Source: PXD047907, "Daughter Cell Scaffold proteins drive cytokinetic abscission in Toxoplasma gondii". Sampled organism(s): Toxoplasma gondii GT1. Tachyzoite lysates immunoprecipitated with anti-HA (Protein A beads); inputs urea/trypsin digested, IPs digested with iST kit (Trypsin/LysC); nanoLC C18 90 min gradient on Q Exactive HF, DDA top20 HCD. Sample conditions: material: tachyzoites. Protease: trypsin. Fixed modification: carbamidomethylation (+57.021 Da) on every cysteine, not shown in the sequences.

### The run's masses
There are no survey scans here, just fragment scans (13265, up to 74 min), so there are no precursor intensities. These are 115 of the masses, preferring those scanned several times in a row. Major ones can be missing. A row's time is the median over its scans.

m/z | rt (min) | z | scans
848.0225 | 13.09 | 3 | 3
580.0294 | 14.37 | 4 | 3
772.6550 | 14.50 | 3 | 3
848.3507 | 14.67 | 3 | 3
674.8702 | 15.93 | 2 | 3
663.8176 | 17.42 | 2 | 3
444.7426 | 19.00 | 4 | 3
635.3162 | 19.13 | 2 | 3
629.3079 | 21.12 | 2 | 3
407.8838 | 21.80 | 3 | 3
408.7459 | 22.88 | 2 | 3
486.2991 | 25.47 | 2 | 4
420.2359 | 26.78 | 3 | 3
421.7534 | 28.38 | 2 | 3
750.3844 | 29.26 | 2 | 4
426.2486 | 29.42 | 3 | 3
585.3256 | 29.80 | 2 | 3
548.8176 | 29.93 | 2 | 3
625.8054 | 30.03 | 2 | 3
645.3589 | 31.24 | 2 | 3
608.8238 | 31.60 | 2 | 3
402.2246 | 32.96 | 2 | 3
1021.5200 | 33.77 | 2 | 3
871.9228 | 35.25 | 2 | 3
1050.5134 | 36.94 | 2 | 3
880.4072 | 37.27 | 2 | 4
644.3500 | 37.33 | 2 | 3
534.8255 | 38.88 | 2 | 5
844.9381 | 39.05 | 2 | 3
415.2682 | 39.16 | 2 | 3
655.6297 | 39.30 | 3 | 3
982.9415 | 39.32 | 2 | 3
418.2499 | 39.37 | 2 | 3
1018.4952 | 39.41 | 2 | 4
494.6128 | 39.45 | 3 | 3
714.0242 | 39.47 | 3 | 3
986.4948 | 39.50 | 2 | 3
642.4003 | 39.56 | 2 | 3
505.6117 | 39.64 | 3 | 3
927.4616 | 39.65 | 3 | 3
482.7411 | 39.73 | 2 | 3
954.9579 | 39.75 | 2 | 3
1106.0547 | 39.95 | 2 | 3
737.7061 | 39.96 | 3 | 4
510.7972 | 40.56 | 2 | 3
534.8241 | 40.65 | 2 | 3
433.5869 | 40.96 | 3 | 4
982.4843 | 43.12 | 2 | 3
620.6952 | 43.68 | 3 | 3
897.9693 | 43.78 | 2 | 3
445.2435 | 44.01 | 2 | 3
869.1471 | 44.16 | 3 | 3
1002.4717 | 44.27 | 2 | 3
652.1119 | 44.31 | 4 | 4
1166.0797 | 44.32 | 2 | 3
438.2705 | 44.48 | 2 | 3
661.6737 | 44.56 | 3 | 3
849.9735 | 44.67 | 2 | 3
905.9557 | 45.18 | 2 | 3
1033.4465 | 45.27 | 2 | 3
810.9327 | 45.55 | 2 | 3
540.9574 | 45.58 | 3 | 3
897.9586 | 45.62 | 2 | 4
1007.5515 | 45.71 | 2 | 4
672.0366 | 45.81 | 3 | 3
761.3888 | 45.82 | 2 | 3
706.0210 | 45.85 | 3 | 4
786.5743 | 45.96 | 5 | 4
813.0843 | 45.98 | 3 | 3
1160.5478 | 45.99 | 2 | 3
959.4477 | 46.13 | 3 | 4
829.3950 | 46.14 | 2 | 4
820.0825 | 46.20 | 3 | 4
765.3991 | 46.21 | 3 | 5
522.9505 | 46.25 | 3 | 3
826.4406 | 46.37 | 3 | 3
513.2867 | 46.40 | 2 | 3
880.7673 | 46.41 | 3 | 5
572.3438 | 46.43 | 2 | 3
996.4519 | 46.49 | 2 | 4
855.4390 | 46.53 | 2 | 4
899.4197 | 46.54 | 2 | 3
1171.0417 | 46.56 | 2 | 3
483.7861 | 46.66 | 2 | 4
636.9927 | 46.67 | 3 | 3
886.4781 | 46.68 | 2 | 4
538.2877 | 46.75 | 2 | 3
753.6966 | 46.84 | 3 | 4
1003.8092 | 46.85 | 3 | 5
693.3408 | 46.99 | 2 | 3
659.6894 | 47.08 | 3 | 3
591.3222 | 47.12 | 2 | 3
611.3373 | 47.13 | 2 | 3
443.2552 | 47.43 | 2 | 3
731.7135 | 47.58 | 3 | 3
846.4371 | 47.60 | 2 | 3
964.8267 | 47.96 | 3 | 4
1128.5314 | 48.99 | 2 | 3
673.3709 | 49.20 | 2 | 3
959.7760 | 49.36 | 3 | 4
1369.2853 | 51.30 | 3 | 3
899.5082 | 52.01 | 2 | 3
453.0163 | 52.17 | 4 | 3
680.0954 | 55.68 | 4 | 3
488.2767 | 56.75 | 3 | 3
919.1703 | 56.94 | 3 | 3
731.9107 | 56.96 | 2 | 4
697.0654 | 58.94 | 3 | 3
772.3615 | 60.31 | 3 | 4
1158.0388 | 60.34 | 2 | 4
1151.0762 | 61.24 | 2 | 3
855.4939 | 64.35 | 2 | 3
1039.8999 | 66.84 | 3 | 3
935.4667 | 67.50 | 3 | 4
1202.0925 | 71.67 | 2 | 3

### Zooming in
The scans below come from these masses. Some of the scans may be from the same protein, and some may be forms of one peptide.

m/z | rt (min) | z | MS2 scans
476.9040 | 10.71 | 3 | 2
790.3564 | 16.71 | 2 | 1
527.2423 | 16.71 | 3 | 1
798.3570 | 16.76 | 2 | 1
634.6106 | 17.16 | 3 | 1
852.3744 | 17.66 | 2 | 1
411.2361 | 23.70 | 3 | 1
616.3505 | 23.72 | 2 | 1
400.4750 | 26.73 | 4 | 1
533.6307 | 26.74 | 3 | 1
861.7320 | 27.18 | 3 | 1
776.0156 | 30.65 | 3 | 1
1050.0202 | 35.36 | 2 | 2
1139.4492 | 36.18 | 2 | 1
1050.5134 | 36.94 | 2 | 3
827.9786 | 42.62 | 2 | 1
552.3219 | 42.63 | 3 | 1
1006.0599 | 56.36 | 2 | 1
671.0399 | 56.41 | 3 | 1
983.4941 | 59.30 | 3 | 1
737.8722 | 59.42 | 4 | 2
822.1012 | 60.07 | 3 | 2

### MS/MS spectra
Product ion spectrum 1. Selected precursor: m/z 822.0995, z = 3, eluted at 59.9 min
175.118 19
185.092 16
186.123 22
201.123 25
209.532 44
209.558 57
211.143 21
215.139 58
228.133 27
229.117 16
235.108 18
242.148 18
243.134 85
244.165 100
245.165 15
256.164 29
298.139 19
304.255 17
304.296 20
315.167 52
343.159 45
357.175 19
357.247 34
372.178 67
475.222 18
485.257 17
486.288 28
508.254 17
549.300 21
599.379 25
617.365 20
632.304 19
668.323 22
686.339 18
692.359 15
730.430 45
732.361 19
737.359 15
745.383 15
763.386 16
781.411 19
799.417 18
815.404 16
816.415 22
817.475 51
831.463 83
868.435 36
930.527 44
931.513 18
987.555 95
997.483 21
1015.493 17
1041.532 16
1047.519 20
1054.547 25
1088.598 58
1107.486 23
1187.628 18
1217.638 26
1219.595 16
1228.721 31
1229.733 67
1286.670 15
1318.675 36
Fragment assignments: 201.123 = int SI | 211.143 = int LP | 215.139 = a2 | 228.133 = int LGG | 235.108 = int SF | 243.134 = b2 | 244.165 = y2 | 315.167 = int LGGS | 357.175 = int ELGG | 357.247 = y3 | 372.178 = b3 | 475.222 = int TMIE | 485.257 = b4 | 486.288 = y4 | 599.379 = y5 | 668.323 = b7-H2O | 686.339 = b7 | 730.430 = y6 | 781.411 = b8-H2O | 799.417 = b8 | 816.415 = parent-NH3+++ | 831.463 = y7 | 868.435 = b9-H2O | 930.527 = y8 | 987.555 = y9 | 1015.493 = b10-H2O | 1088.598 = y10 | 1217.638 = y11 | 1318.675 = y12
Peptide: IEELGGSISFLTETGVTMIELPK
ID confidence: 0.99
Protein: Microneme protein MIC5 (TGGT1_277080, S7W847)

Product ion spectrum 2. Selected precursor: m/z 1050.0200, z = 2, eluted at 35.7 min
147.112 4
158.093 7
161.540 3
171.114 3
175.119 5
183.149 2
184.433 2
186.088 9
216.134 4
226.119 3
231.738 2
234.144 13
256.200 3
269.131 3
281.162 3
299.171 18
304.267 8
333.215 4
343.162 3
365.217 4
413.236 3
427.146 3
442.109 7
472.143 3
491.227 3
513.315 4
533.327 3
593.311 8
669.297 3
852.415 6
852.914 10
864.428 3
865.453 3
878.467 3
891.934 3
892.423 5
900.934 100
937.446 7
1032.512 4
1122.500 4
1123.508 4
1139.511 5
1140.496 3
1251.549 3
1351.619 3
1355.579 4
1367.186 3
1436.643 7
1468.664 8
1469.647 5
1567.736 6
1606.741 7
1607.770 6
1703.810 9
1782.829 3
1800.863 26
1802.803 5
Fragment assignments: 147.112 = y1 | 158.093 = a2 | 171.114 = int GL | 186.088 = b2 | 216.134 = y2-H2O | 234.144 = y2 | 281.162 = b3-H2O | 299.171 = b3 | 333.215 = y3 | 365.217 = int LPPG | 533.327 = y5 | 852.415 = y17++ | 852.914 = y17++ M+1 | 864.428 = y8 | 891.934 = y18-H2O++ | 892.423 = y18-NH3++ | 900.934 = y18++ | 1032.512 = b11-NH3 | 1436.643 = y14 | 1606.741 = y16 | 1703.810 = y17 | 1782.829 = y18-H2O | 1800.863 = y18
Peptide: NALPPGLGSQNGESDESLVSK
ID confidence: 0.99
Protein: Microneme protein MIC2 (TGGT1_201780, A0A125YK19)

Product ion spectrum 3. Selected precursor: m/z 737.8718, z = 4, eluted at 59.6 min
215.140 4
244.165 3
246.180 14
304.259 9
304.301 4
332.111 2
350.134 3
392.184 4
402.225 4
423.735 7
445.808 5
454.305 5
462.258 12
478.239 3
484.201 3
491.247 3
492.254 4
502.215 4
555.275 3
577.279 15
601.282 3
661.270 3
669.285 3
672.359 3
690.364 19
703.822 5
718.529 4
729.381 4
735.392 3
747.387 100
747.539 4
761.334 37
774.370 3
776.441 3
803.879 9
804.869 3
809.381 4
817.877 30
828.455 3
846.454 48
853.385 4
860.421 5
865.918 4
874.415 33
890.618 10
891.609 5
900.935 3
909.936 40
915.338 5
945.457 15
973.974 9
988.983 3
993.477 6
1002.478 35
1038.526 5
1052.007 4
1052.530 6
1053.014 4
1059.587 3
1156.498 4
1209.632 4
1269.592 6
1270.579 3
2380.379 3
Fragment assignments: 246.180 = y2 | 332.111 = int DSE | 423.735 = y8++ | 462.258 = y4 | 577.279 = y5 | 669.285 = b6 | 672.359 = y6-H2O | 690.364 = y6 | 703.822 = b12++ | 729.381 = y7-H2O | 747.387 = y7 | 761.334 = b13++ | 817.877 = b14++ | 828.455 = y8-H2O | 846.454 = y8 | 865.918 = b15-NH3++ | 874.415 = b15++ | 900.935 = b16-H2O++ | 909.936 = b16++ | 915.338 = b8 | 945.457 = b17++ | 973.974 = b18++ | 993.477 = b19-H2O++ | 1002.478 = b19++ | 1052.007 = b20++ | 1059.587 = y11 | 1156.498 = b10 | 1269.592 = b11
Peptide: TVSEHDMDQLLHDILAAGGVVGLDSEVK
ID confidence: 0.99
Protein: Microneme protein MIC5 (TGGT1_277080, S7W847)

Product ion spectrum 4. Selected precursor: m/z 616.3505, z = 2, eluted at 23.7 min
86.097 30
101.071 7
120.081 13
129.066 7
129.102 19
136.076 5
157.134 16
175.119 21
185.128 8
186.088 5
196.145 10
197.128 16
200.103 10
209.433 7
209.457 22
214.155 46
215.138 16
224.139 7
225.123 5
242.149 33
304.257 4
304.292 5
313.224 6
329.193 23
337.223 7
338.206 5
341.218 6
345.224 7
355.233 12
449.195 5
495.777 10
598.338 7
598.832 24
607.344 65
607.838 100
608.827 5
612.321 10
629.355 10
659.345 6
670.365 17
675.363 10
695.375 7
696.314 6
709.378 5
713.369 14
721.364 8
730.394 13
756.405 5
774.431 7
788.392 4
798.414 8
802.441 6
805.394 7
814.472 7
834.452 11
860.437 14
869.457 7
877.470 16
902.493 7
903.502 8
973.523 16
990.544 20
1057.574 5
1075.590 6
Fragment assignments: 86.097 = L/I immonium | 101.071 = a1 | 120.081 = F immonium | 175.119 = y1 | 214.155 = a2 | 224.139 = b2-H2O | 225.123 = b2-NH3 | 242.149 = b2 | 329.193 = y3 | 337.223 = b3-H2O | 338.206 = b3-NH3 | 355.233 = b3 | 495.777 = y9++ | 607.344 = parent-H2O++ | 607.838 = parent-NH3++ | 612.321 = y6-NH3 | 713.369 = y7-NH3 | 730.394 = y7 | 860.437 = y8-NH3 | 877.470 = y8 | 903.502 = b8 | 973.523 = y9-NH3 | 990.544 = y9 | 1057.574 = b10
Peptide: QILFTGSRPGR
ID confidence: 0.99
Protein: Microneme protein MIC2 (TGGT1_201780, A0A125YK19)

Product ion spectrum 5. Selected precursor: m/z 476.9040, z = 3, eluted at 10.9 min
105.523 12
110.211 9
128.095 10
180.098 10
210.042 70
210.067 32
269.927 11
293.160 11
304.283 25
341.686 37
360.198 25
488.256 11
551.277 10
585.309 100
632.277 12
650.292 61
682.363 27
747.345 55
Fragment assignments: 293.160 = y6++ | 341.686 = y7++ | 360.198 = y4 | 488.256 = y5 | 585.309 = y6 | 632.277 = b5-H2O | 650.292 = b5 | 682.363 = y7 | 747.345 = b6
Peptide: TRYNDPPPQGAGR
ID confidence: 0.90
Protein: Microneme protein MIC2 (TGGT1_201780, A0A125YK19)

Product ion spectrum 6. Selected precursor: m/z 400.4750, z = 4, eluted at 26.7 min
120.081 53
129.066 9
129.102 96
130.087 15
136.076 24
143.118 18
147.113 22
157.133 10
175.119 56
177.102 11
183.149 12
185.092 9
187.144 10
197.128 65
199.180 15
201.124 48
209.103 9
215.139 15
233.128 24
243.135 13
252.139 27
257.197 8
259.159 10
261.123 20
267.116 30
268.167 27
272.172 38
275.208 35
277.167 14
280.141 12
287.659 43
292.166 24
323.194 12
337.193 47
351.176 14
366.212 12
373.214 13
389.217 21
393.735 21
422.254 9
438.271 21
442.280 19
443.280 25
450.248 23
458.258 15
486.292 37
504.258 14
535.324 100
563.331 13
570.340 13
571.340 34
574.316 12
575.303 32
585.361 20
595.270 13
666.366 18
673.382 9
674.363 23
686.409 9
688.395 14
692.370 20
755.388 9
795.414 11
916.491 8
Fragment assignments: 129.102 = y1-H2O | 130.087 = y1-NH3 | 136.076 = Y immonium | 147.113 = y1 | 252.139 = b5-H2O++ | 257.197 = y2-H2O | 268.167 = y4++ | 275.208 = y2 | 280.141 = int AAH | 287.659 = b6-H2O++ | 337.193 = b7-H2O++ | 351.176 = int AAHA | 366.212 = b4-H2O | 389.217 = int PYK | 393.735 = b8-H2O++ | 438.271 = y3 | 458.258 = b9-H2O++ | 504.258 = b5-NH3 | 535.324 = y4 | 666.366 = y5 | 673.382 = b7-H2O | 674.363 = b7-NH3 | 795.414 = y6 | 916.491 = b9-NH3
Peptide: QLAAHAVLEMPYKK
ID confidence: 0.90
Protein: Microneme protein MIC2 (TGGT1_201780, A0A125YK19)

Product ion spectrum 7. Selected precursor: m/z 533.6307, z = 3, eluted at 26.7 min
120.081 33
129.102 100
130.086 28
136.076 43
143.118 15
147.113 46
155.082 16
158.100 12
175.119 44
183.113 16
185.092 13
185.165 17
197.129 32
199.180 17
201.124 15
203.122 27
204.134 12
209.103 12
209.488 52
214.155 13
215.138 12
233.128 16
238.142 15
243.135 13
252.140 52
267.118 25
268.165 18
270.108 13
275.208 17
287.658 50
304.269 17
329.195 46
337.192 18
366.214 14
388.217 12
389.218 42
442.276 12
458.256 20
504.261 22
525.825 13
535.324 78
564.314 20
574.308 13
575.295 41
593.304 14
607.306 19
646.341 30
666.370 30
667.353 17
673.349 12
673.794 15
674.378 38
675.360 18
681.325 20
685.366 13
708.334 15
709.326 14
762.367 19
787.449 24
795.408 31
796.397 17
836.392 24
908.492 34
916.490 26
The same neutral mass as scan 6, at another charge and at about the same time. Recurring here: scan 6's y1, y2, y4, y4++, y5 and y6.
Fragment assignments: 129.102 = y1-H2O | 130.086 = y1-NH3 | 136.076 = Y immonium | 147.113 = y1 | 214.155 = a2 | 252.140 = b5-H2O++ | 268.165 = y4++ | 275.208 = y2 | 287.658 = b6-H2O++ | 337.192 = b7-H2O++ | 366.214 = b4-H2O | 389.218 = int PYK | 458.256 = b9-H2O++ | 504.261 = b5-NH3 | 535.324 = y4 | 574.308 = b6-H2O | 575.295 = b6-NH3 | 666.370 = y5 | 787.449 = b8-NH3 | 795.408 = y6 | 908.492 = y7 | 916.490 = b9-NH3
Peptide: QLAAHAVLEMPYKK
ID confidence: 0.90
Protein: Microneme protein MIC2 (TGGT1_201780, A0A125YK19)

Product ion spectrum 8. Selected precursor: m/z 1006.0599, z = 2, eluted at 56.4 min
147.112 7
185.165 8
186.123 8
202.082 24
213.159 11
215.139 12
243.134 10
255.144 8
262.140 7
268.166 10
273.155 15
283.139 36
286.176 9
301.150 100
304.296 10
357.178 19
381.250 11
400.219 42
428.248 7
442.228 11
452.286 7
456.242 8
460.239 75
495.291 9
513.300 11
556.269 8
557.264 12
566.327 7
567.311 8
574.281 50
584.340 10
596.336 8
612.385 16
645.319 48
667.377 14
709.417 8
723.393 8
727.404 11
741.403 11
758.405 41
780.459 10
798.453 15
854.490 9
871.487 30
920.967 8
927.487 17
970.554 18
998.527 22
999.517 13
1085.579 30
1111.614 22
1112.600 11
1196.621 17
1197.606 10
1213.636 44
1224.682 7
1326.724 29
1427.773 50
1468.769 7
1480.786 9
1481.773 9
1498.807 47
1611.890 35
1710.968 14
Fragment assignments: 147.112 = y1 | 185.165 = int VL-CO | 202.082 = b2 | 213.159 = int VL | 215.139 = int TL | 262.140 = y2 | 268.166 = int SVV-H2O | 273.155 = a3 | 283.139 = b3-H2O | 286.176 = int SVV | 301.150 = b3 | 357.178 = int LQD | 400.219 = b4 | 442.228 = y4-H2O | 456.242 = int LQDV | 460.239 = y4 | 495.291 = b5-H2O | 513.300 = b5 | 556.269 = y5-H2O | 566.327 = b6-H2O | 567.311 = b6-NH3 | 574.281 = y5 | 584.340 = b6 | 645.319 = y6 | 667.377 = b7-H2O | 758.405 = y7 | 780.459 = b8-H2O | 871.487 = y8 | 970.554 = y9 | 1085.579 = y10 | 1196.621 = y11-NH3 | 1213.636 = y11 | 1326.724 = y12 | 1427.773 = y13 | 1480.786 = y14-H2O | 1481.773 = y14-NH3 | 1498.807 = y14 | 1611.890 = y15 | 1710.968 = y16
Peptide: NSVVLATLQDVLLANPTDK
ID confidence: 0.99
Protein: PITH domain-containing protein (TGGT1_240500, S7US36)

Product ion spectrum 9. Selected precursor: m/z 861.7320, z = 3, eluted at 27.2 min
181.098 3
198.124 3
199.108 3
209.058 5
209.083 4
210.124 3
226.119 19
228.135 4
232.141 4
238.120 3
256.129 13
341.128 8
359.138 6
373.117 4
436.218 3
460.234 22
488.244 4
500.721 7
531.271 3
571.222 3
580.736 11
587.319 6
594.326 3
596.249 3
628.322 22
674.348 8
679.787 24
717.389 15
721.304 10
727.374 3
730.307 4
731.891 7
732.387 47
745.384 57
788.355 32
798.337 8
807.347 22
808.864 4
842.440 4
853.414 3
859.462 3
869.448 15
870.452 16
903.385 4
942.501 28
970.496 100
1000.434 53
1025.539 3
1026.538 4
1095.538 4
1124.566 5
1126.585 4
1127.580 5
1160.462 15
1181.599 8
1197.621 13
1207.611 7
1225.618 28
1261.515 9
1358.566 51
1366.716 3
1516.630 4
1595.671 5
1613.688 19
Fragment assignments: 181.098 = int TP-H2O | 198.124 = int PQ-CO | 199.108 = int TP | 226.119 = int PQ | 232.141 = y2 | 238.120 = int SAP-H2O | 256.129 = int SAP | 341.128 = int PTC-H2O | 359.138 = int PTC | 373.117 = int CPD | 460.234 = y4 | 488.244 = b4 | 500.721 = y9++ | 531.271 = y5 | 571.222 = int PTCPD | 580.736 = y10++ | 587.319 = b5 | 628.322 = y6 | 674.348 = b6 | 679.787 = y12++ | 717.389 = a7 | 721.304 = y13-H2O++ | 727.374 = b7-H2O | 730.307 = y13++ | 745.384 = b7 | 788.355 = y7 | 798.337 = y15-H2O++ | 807.347 = y15++ | 842.440 = b8 | 903.385 = y8 | 942.501 = a9 | 970.496 = b9 | 1000.434 = y9 | 1124.566 = b11 | 1160.462 = y10 | 1197.621 = a12 | 1207.611 = b12-H2O | 1225.618 = b12 | 1261.515 = y11 | 1358.566 = y12 | 1516.630 = y14 | 1595.671 = y15-H2O | 1613.688 = y15
Peptide: TRTEVSAPQPGTPTCPDCPAPMGR
ID confidence: 0.99
Protein: Microneme protein MIC2 (TGGT1_201780, A0A125YK19)

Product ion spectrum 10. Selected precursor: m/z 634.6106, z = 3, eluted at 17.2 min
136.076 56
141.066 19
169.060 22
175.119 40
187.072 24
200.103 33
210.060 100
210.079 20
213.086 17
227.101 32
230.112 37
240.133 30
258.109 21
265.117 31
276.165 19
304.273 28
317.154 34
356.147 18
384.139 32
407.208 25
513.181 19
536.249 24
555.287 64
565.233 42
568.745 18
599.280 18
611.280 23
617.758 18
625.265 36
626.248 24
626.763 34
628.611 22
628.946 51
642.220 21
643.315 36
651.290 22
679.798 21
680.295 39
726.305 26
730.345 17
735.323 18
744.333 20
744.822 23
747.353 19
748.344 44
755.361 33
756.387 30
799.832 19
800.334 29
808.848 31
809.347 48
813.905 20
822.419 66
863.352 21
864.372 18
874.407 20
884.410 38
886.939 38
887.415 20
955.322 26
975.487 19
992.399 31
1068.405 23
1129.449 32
Fragment assignments: 169.060 = b2-H2O | 175.119 = y1 | 187.072 = b2 | 276.165 = y2 | 317.154 = y5++ | 407.208 = y3 | 536.249 = y4 | 565.233 = y9++ | 568.745 = b10-H2O++ | 626.248 = b11-H2O++ | 626.763 = b11-NH3++ | 628.611 = parent-H2O+++ | 628.946 = parent-NH3+++ | 679.798 = y11++ | 735.323 = y12-H2O++ | 744.333 = y12++ | 748.344 = y6 | 755.361 = b7-H2O | 799.832 = y13-H2O++ | 800.334 = y13-NH3++ | 808.848 = y13++ | 809.347 = y13++ M+1 | 863.352 = y7 | 864.372 = b15++ | 992.399 = y8 | 1129.449 = y9
Peptide: EGVEETKHEDDPEMTR
ID confidence: 0.99
Protein: Microneme protein MIC5 (TGGT1_277080, S7W847)

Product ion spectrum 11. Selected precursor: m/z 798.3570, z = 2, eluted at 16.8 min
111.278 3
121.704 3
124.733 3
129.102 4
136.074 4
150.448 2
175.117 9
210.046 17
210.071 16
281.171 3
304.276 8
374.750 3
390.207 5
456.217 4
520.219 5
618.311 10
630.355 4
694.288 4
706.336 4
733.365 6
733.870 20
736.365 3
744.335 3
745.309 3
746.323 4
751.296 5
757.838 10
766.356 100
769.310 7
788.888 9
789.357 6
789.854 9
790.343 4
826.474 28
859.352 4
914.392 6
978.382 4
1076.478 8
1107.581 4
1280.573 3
Fragment assignments: 175.117 = y1 | 390.207 = y4 | 456.217 = b4-CH4SO | 520.219 = b4 | 618.311 = y6 | 789.357 = parent-H2O++ | 789.854 = parent-NH3++ | 914.392 = b8-CH4SO | 978.382 = b8 | 1076.478 = y10
Peptide: RTM(+15.99)DTQNDVESAGR
ID confidence: 0.90
Protein: Microneme protein MIC5 (TGGT1_277080, S7W847)

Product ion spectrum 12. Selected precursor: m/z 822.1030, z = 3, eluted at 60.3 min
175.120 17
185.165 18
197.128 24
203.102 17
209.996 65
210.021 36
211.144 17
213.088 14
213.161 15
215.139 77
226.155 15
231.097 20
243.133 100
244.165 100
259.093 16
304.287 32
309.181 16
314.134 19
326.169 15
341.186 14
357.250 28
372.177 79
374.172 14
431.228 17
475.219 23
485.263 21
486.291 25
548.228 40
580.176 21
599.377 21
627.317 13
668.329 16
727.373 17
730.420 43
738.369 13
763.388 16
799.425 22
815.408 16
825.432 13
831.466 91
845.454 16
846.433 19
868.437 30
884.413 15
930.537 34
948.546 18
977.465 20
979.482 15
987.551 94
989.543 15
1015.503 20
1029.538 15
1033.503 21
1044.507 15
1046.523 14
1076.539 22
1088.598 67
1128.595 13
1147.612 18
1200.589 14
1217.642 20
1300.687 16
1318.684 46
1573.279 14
The same precursor as scan 1 and at about the same time. Shared peaks include that scan's y5, y6, y7, y8, y9, y10, y11 and y12.
Fragment assignments: 203.102 = int TE-CO | 211.144 = int LP | 213.088 = int TE-H2O | 215.139 = a2 | 226.155 = y2-H2O | 231.097 = int TE | 243.133 = b2 | 244.165 = y2 | 259.093 = int EE | 357.250 = y3 | 372.177 = b3 | 374.172 = int MIE | 475.219 = int TMIE | 485.263 = b4 | 486.291 = y4 | 599.377 = y5 | 668.329 = b7-H2O | 730.420 = y6 | 799.425 = b8 | 831.466 = y7 | 868.437 = b9-H2O | 930.537 = y8 | 987.551 = y9 | 1015.503 = b10-H2O | 1033.503 = b10 | 1088.598 = y10 | 1128.595 = b11-H2O | 1217.642 = y11 | 1300.687 = y12-H2O | 1318.684 = y12
Peptide: IEELGGSISFLTETGVTMIELPK
ID confidence: 0.99
Protein: Microneme protein MIC5 (TGGT1_277080, S7W847)

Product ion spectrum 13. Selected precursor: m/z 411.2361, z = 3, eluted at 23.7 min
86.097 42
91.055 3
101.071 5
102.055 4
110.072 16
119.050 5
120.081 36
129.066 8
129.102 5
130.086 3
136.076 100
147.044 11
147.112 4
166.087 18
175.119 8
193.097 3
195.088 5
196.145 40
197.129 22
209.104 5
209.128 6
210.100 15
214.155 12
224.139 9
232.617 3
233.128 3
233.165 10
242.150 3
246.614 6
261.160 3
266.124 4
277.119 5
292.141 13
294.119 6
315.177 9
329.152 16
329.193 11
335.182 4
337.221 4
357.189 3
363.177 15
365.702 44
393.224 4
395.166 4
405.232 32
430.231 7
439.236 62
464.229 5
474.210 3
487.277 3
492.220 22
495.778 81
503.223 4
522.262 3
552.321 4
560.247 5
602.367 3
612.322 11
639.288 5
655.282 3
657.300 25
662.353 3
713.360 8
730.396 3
Same neutral mass as scan 4, at another charge and at about the same time. Recurring here: that scan's b2, y1, y3, y7 and y9++.
Fragment assignments: 86.097 = L/I immonium | 101.071 = a1 | 120.081 = F immonium | 175.119 = y1 | 214.155 = a2 | 224.139 = b2-H2O | 233.165 = int LF-CO | 242.150 = b2 | 261.160 = int LF | 315.177 = y6++ | 329.193 = y3 | 337.221 = b3-H2O | 357.189 = y7-NH3++ | 365.702 = y7++ | 405.232 = parent-H2O+++ | 430.231 = y8-H2O++ | 439.236 = y8++ | 495.778 = y9++ | 552.321 = y10++ | 612.322 = y6-NH3 | 730.396 = y7
Peptide: QILFTGSRPGR
ID confidence: 0.99
Protein: Microneme protein MIC2 (TGGT1_201780, A0A125YK19)

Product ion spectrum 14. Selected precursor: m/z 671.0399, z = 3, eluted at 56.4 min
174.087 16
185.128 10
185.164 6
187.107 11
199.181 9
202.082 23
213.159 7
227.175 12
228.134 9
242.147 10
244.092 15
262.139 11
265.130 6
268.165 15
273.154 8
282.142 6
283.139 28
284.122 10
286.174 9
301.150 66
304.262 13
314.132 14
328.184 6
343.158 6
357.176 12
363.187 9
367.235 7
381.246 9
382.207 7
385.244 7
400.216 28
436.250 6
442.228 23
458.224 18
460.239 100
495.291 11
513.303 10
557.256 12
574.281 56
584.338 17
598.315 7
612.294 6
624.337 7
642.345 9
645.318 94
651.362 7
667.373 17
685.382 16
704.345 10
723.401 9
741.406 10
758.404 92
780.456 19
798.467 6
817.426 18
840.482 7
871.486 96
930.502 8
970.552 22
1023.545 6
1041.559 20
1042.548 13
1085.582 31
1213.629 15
The same neutral mass as scan 8, in a different charge state and at about the same time. Shared peaks include scan 8's y4, y5, y6, y7, y8, y9, y10 and y11.
Fragment assignments: 174.087 = a2 | 185.128 = int LA | 185.164 = int VL-CO | 187.107 = int SV | 199.181 = int LL-CO | 202.082 = b2 | 213.159 = int VL | 227.175 = int LL | 242.147 = int LQ | 244.092 = int QD | 262.139 = y2 | 268.165 = int SVV-H2O | 273.154 = a3 | 283.139 = b3-H2O | 284.122 = b3-NH3 | 286.174 = int SVV | 301.150 = b3 | 314.132 = int PTD | 328.184 = int DVL | 343.158 = int QDV | 357.176 = int LQD | 363.187 = y3 | 382.207 = b4-H2O | 385.244 = int VLAT | 400.216 = b4 | 436.250 = y8++ | 442.228 = y4-H2O | 458.224 = int TLQD | 460.239 = y4 | 495.291 = b5-H2O | 513.303 = b5 | 557.256 = y5-NH3 | 574.281 = y5 | 584.338 = b6 | 598.315 = y11-H2O++ | 645.318 = y6 | 667.373 = b7-H2O | 685.382 = b7 | 758.404 = y7 | 780.456 = b8-H2O | 798.467 = b8 | 871.486 = y8 | 970.552 = y9 | 1023.545 = b10-H2O | 1041.559 = b10 | 1085.582 = y10 | 1213.629 = y11
Peptide: NSVVLATLQDVLLANPTDK
ID confidence: 0.99
Protein: PITH domain-containing protein (TGGT1_240500, S7US36)

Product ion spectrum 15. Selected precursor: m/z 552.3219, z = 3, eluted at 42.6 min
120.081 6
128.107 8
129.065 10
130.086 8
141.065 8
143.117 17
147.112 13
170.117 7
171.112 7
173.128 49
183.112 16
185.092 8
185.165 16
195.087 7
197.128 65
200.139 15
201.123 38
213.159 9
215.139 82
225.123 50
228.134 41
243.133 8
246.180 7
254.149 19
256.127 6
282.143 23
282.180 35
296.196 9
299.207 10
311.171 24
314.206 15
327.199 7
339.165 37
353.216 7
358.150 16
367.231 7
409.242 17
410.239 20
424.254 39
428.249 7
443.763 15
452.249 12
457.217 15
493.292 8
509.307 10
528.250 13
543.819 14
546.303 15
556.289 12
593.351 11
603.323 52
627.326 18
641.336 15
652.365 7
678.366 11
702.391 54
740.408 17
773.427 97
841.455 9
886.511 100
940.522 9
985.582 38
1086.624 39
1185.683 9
Fragment assignments: 130.086 = y1-NH3 | 143.117 = int LG-CO | 147.112 = y1 | 171.112 = int LG | 173.128 = int VT-CO | 183.112 = int VT-H2O | 185.165 = int IV-CO | 195.087 = int GH | 201.123 = int VT | 213.159 = int IV | 215.139 = a2 | 225.123 = b2-H2O | 228.134 = int LGG | 243.133 = b2 | 246.180 = y2 | 282.143 = b3-H2O | 296.196 = int IVT-H2O | 314.206 = int IVT | 327.199 = int GGIV | 339.165 = b4-H2O | 358.150 = int GHY | 409.242 = y3 | 443.763 = y8++ | 452.249 = b5-H2O | 457.217 = int VGHY | 493.292 = y9++ | 509.307 = y15+++ | 543.819 = y10++ | 546.303 = y4 | 593.351 = y11++ | 603.323 = y5 | 652.365 = b7-H2O | 702.391 = y6 | 773.427 = y7 | 886.511 = y8 | 985.582 = y9 | 1086.624 = y10 | 1185.683 = y11
Peptide: ELGGIVTVLAVGHYVK
ID confidence: 0.99
Protein: Microneme protein MIC2 (TGGT1_201780, A0A125YK19)

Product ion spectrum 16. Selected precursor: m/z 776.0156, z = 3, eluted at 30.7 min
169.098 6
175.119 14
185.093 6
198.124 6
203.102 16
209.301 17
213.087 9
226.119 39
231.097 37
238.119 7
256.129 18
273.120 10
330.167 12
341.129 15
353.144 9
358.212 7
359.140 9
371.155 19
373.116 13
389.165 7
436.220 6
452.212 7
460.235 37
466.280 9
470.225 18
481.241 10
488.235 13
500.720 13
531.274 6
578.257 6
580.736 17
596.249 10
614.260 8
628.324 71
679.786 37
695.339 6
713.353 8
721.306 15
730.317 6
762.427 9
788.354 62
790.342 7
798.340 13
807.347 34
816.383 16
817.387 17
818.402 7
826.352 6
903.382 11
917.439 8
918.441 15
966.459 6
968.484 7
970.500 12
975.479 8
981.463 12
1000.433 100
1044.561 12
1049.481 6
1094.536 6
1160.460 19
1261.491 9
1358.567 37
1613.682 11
Against scan 9, the neutral mass is about 257.15 Da lighter. Recurring here: that scan's y9++, y10, y10++, y12, y12++, y13++, y15 and y15++. Moved by the same mass: that scan's b4 to 231.097 (b2 here), b5 to 330.167 (b3 here), b7 to 488.235 (b5 here), b9 to 713.353 (b7 here).
Fragment assignments: 169.098 = int AP | 175.119 = y1 | 198.124 = int PQ-CO | 203.102 = a2 | 213.087 = b2-H2O | 226.119 = int PQ | 231.097 = b2 | 238.119 = int SAP-H2O | 256.129 = int SAP | 330.167 = b3 | 341.129 = int PTC-H2O | 359.140 = int PTC | 373.116 = int CPD | 460.235 = y4 | 470.225 = b5-H2O | 481.241 = int PQPGT | 488.235 = b5 | 500.720 = y9++ | 531.274 = y5 | 580.736 = y10++ | 614.260 = int PGTPTC | 628.324 = y6 | 679.786 = y12++ | 695.339 = b7-H2O | 713.353 = b7 | 721.306 = y13-H2O++ | 730.317 = y13++ | 788.354 = y7 | 798.340 = y15-H2O++ | 807.347 = y15++ | 903.382 = y8 | 1000.433 = y9 | 1160.460 = y10 | 1358.567 = y12 | 1613.682 = y15
Peptide: TEVSAPQPGTPTCPDCPAPMGR
ID confidence: 0.99
Protein: Microneme protein MIC2 (TGGT1_201780, A0A125YK19)
Probable second peptide in the scan: SAGGIPSSPFHAATPANPGAAPPPR, charge 3, m/z 775.73; its peaks: 273.120 = b4 | 466.280 = y4 | 762.427 = y8 | 1044.561 = y11

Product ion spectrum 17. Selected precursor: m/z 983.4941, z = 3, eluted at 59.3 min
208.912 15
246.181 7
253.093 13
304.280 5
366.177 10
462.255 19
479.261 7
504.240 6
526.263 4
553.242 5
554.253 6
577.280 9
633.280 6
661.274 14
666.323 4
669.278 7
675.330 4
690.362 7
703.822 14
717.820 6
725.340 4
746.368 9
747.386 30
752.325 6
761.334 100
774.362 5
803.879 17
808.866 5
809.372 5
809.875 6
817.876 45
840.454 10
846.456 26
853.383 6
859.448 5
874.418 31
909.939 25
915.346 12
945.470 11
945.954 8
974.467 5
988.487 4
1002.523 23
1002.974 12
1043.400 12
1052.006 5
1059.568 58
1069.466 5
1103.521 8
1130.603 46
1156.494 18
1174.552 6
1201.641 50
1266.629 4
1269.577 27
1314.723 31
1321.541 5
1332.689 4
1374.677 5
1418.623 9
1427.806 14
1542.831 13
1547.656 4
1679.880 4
The same neutral mass as scan 3, in a different charge state and at about the same time. Recurring here: that scan's b20++, y2, y4, y5, y6, y7, y8 and y11.
Fragment assignments: 246.181 = y2 | 253.093 = int HD | 366.177 = int LHD | 462.255 = y4 | 479.261 = int LLHD | 526.263 = a5 | 554.253 = b5 | 577.280 = y5 | 669.278 = b6 | 690.362 = y6 | 703.822 = b12++ | 747.386 = y7 | 752.325 = b13-H2O++ | 761.334 = b13++ | 808.866 = b14-H2O++ | 809.372 = b14-NH3++ | 809.875 = b14-NH3++ M+1 | 817.876 = b14++ | 840.454 = y17++ | 846.456 = y8 | 874.418 = b15++ | 909.939 = b16++ | 915.346 = b8 | 1043.400 = b9 | 1052.006 = b20++ | 1059.568 = y11 | 1130.603 = y12 | 1156.494 = b10 | 1201.641 = y13 | 1266.629 = y24++ | 1269.577 = b11 | 1314.723 = y14 | 1374.677 = y26++ | 1427.806 = y15 | 1542.831 = y16 | 1679.880 = y17
Peptide: TVSEHDMDQLLHDILAAGGVVGLDSEVK
ID confidence: 0.99
Protein: Microneme protein MIC5 (TGGT1_277080, S7W847)

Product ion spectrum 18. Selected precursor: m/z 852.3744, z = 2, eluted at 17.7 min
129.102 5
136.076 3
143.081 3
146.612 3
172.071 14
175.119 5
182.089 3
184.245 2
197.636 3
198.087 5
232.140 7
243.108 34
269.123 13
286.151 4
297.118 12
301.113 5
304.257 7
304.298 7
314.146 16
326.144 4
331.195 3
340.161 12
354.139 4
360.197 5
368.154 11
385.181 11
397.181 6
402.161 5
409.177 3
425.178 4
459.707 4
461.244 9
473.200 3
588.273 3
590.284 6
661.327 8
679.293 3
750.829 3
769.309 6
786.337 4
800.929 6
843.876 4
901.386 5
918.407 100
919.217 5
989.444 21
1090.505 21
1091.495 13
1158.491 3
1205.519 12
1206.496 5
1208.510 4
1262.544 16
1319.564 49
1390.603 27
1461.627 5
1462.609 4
Fragment assignments: 143.081 = int AA | 172.071 = b2 | 175.119 = y1 | 232.140 = y2 | 243.108 = b3 | 286.151 = a4 | 297.118 = b4-NH3 | 301.113 = int AGGD | 314.146 = b4 | 360.197 = y3 | 368.154 = b5-NH3 | 385.181 = b5 | 425.178 = b6-NH3 | 461.244 = y4 | 590.284 = y5 | 661.327 = y6 | 769.309 = b10-NH3 | 786.337 = b10 | 901.386 = y8-NH3 | 918.407 = y8 | 989.444 = y9 | 1090.505 = y10 | 1205.519 = y11 | 1262.544 = y12 | 1319.564 = y13 | 1390.603 = y14 | 1461.627 = y15
Peptide: GNAAAGGDTAPCAETQGR
ID confidence: 0.99
Protein: Uncharacterized protein (TGGT1_230340, S7V2D1)

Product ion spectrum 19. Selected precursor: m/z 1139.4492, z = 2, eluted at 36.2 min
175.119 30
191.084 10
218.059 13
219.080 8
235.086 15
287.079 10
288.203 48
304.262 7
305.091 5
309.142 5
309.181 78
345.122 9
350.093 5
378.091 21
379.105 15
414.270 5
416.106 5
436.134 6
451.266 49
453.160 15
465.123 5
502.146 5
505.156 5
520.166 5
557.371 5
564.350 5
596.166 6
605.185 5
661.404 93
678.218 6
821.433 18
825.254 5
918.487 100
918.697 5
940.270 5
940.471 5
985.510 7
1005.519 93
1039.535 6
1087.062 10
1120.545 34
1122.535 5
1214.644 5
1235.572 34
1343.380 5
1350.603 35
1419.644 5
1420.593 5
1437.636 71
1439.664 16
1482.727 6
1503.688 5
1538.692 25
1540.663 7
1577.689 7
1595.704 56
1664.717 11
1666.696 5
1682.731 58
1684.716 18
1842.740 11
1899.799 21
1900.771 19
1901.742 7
Fragment assignments: 175.119 = y1 | 191.084 = a2 | 218.059 = int CG | 219.080 = b2 | 287.079 = int GCS-H2O | 288.203 = y2 | 305.091 = int GCS | 345.122 = int SPC | 378.091 = int CGC | 436.134 = b4 | 451.266 = y3 | 465.123 = int CGCS | 564.350 = y4 | 596.166 = b5 | 661.404 = y5 | 821.433 = y6 | 918.487 = y7 | 1005.519 = y8 | 1120.545 = y9 | 1235.572 = y10 | 1350.603 = y11 | 1420.593 = y12-NH3 | 1437.636 = y12 | 1538.692 = y13 | 1577.689 = y14-H2O | 1595.704 = y14 | 1664.717 = y15-H2O | 1682.731 = y15 | 1899.799 = y17
Peptide: SMCGCSGTSDDDSPCPLYLR
ID confidence: 0.99
Protein: Microneme protein MIC2 (TGGT1_201780, A0A125YK19)

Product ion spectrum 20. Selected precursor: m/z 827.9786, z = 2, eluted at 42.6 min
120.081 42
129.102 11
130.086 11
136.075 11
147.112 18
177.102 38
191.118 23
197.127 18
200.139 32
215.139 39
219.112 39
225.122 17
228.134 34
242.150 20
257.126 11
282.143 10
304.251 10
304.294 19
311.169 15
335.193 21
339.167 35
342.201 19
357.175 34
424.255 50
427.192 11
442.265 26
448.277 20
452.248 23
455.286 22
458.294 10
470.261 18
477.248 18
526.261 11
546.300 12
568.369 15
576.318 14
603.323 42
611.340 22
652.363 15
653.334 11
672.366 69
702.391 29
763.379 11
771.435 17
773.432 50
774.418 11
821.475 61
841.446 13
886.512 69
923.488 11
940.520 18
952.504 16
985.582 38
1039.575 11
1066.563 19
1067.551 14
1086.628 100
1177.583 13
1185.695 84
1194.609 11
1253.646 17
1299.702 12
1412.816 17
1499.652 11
Same neutral mass as scan 15, at another charge and at about the same time. The peaks in common include that scan's y4, y5, y6, y7, y8, y9, y10 and y11.
Fragment assignments: 129.102 = y1-H2O | 130.086 = y1-NH3 | 136.075 = Y immonium | 147.112 = y1 | 215.139 = a2 | 225.122 = b2-H2O | 228.134 = int LGG | 282.143 = b3-H2O | 339.167 = b4-H2O | 357.175 = b4 | 442.265 = a5 | 452.248 = b5-H2O | 470.261 = b5 | 546.300 = y4 | 603.323 = y5 | 652.363 = b7-H2O | 702.391 = y6 | 773.432 = y7 | 886.512 = y8 | 985.582 = y9 | 1086.628 = y10 | 1185.695 = y11 | 1412.816 = y14
Peptide: ELGGIVTVLAVGHYVK
ID confidence: 0.99
Protein: Microneme protein MIC2 (TGGT1_201780, A0A125YK19)

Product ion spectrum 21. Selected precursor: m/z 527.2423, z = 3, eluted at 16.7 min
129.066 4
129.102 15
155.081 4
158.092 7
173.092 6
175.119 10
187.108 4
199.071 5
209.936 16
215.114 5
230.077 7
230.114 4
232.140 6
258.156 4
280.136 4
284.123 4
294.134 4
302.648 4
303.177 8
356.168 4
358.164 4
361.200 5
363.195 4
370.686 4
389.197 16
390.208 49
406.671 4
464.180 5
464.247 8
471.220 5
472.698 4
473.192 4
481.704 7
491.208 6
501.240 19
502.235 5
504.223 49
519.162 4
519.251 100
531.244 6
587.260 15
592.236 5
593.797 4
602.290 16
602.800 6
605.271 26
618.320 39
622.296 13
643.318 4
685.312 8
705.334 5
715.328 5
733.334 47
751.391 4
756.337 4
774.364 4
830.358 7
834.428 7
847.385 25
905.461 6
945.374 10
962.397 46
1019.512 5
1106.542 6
Compared with scan 11, the neutral mass is about 15.99 Da lighter. Shared peaks include that scan's y1, y4 and y6. Moved by the same mass: scan 11's b4 to 504.223, b8 to 962.397.
Fragment assignments: 129.066 = int AG | 158.092 = y1-NH3 | 175.119 = y1 | 215.114 = y2-NH3 | 230.077 = int ND | 230.114 = int TQ | 232.140 = y2 | 258.156 = b2 | 294.134 = b5-H2O++ | 303.177 = y3 | 358.164 = b6-H2O++ | 361.200 = a3 | 389.197 = b3 | 390.208 = y4 | 472.698 = b8-H2O++ | 473.192 = b8-NH3++ | 481.704 = b8++ | 501.240 = y5-H2O | 504.223 = b4 | 519.251 = y5 | 587.260 = b5-H2O | 605.271 = b5 | 618.320 = y6 | 705.334 = a6 | 733.334 = b6 | 945.374 = b8-NH3 | 962.397 = b8
Peptide: RTMDTQNDVESAGR
ID confidence: 0.99
Protein: Microneme protein MIC5 (TGGT1_277080, S7W847)

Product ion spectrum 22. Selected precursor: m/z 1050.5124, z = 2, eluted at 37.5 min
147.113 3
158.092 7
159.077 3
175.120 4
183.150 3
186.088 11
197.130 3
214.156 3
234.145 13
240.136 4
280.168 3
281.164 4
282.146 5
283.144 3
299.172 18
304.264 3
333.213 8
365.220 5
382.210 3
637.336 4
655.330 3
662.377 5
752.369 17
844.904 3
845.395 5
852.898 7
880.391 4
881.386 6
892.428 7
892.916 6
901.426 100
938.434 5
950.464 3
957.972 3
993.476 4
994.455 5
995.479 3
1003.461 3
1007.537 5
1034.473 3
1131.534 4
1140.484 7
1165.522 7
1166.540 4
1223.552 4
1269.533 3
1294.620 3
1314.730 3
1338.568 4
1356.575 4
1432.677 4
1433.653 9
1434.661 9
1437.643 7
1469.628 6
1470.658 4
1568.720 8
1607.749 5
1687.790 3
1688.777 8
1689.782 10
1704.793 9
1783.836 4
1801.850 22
Against scan 2, this peptide measures about 0.98 Da heavier. The peaks in common include that scan's b2, b3, y1, y2 and y3. Moved by the same mass, divided by the ion's charge: scan 2's y14 to 1437.643, y16 to 1607.749, y17 to 1704.793, y17++ to 852.898, y18 to 1801.850.
Fragment assignments: 147.113 = y1 | 158.092 = a2 | 186.088 = b2 | 234.145 = y2 | 281.164 = b3-H2O | 282.146 = b3-NH3 | 299.172 = b3 | 333.213 = y3 | 365.220 = int LPPG | 662.377 = y6 | 852.898 = y17++ | 892.428 = y18-H2O++ | 892.916 = y18-NH3++ | 901.426 = y18++ | 957.972 = y19++ | 993.476 = y9 | 1165.522 = y11 | 1437.643 = y14 | 1607.749 = y16 | 1704.793 = y17 | 1783.836 = y18-H2O | 1801.850 = y18
Peptide: NALPPGLGSQN(+0.98)GESDESLVSK
ID confidence: 0.90
Protein: Microneme protein MIC2 (TGGT1_201780, A0A125YK19)

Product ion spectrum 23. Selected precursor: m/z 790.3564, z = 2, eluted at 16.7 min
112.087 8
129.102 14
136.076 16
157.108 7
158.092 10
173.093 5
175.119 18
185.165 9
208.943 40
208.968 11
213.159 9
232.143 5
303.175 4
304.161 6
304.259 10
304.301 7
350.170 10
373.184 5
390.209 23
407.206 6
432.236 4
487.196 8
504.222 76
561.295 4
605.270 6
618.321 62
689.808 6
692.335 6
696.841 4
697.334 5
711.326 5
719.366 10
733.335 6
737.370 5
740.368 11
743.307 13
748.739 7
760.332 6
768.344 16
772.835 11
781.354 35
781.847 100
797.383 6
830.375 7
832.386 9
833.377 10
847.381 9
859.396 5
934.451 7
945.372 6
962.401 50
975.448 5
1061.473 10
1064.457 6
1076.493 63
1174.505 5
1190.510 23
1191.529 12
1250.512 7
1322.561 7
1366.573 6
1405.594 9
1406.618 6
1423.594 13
Same neutral mass as scan 21, in a different charge state and at about the same time. Recurring here: that scan's b5, b6, b8, y1, y2, y3, y4 and y6.
Fragment assignments: 112.087 = R-NH3 immonium | 157.108 = y1-H2O | 158.092 = y1-NH3 | 175.119 = y1 | 232.143 = y2 | 303.175 = y3 | 373.184 = y4-NH3 | 390.209 = y4 | 487.196 = b4-NH3 | 504.222 = b4 | 605.270 = b5 | 618.321 = y6 | 733.335 = b6 | 781.354 = parent-H2O++ | 781.847 = parent-NH3++ | 830.375 = y8-NH3 | 847.381 = b7 | 945.372 = b8-NH3 | 962.401 = b8 | 975.448 = y9 | 1061.473 = b9 | 1076.493 = y10 | 1174.505 = y11-NH3 | 1190.510 = b10 | 1191.529 = y11 | 1322.561 = y12 | 1405.594 = b13 | 1423.594 = y13
Peptide: RTMDTQNDVESAGR
ID confidence: 0.99
Protein: Microneme protein MIC5 (TGGT1_277080, S7W847)

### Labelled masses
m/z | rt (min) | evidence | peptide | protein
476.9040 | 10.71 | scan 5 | TRYNDPPPQGAGR | Microneme protein MIC2 (A0A125YK19)
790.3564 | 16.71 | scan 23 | RTMDTQNDVESAGR | Microneme protein MIC5 (S7W847)
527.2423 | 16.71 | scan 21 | RTMDTQNDVESAGR | Microneme protein MIC5 (S7W847)
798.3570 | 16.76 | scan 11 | RTM(+15.99)DTQNDVESAGR | Microneme protein MIC5 (S7W847)
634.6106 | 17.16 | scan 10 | EGVEETKHEDDPEMTR | Microneme protein MIC5 (S7W847)
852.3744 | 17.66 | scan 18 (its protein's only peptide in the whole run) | GNAAAGGDTAPCAETQGR | Uncharacterized protein (S7V2D1) (rests on one peptide)
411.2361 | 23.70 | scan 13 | QILFTGSRPGR | Microneme protein MIC2 (A0A125YK19)
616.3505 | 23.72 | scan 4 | QILFTGSRPGR | Microneme protein MIC2 (A0A125YK19)
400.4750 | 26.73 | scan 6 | QLAAHAVLEMPYKK | Microneme protein MIC2 (A0A125YK19)
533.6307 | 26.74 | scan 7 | QLAAHAVLEMPYKK | Microneme protein MIC2 (A0A125YK19)
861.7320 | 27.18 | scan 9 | TRTEVSAPQPGTPTCPDCPAPMGR | Microneme protein MIC2 (A0A125YK19)
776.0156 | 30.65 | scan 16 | TEVSAPQPGTPTCPDCPAPMGR | Microneme protein MIC2 (A0A125YK19)
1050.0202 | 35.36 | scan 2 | NALPPGLGSQNGESDESLVSK | Microneme protein MIC2 (A0A125YK19)
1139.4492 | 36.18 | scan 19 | SMCGCSGTSDDDSPCPLYLR | Microneme protein MIC2 (A0A125YK19)
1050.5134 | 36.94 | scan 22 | NALPPGLGSQN(+0.98)GESDESLVSK | Microneme protein MIC2 (A0A125YK19)
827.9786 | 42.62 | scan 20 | ELGGIVTVLAVGHYVK | Microneme protein MIC2 (A0A125YK19)
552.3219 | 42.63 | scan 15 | ELGGIVTVLAVGHYVK | Microneme protein MIC2 (A0A125YK19)
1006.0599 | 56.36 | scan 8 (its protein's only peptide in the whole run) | NSVVLATLQDVLLANPTDK | PITH domain-containing protein (S7US36) (rests on one peptide)
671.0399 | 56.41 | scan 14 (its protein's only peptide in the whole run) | NSVVLATLQDVLLANPTDK | PITH domain-containing protein (S7US36) (rests on one peptide)
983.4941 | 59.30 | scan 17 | TVSEHDMDQLLHDILAAGGVVGLDSEVK | Microneme protein MIC5 (S7W847)
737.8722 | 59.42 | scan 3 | TVSEHDMDQLLHDILAAGGVVGLDSEVK | Microneme protein MIC5 (S7W847)
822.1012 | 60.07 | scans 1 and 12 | IEELGGSISFLTETGVTMIELPK | Microneme protein MIC5 (S7W847)

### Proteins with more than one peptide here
- Scans 1, 3, 10, 11, 12, 17, 21 and 23: 4 peptides of Microneme protein MIC5 (TGGT1_277080, S7W847). These scans cover residues 44-57, 89-104 and 129-179 of its 181 residues.
- Scans 2, 4, 5, 6, 7, 9, 13, 15, 16, 19, 20 and 22: 8 peptides of Microneme protein MIC2 (TGGT1_201780, A0A125YK19). These scans cover residues 139-152, 166-176, 206-221, 227-246, 294-317, 365-377 and 429-449 of its 769 residues.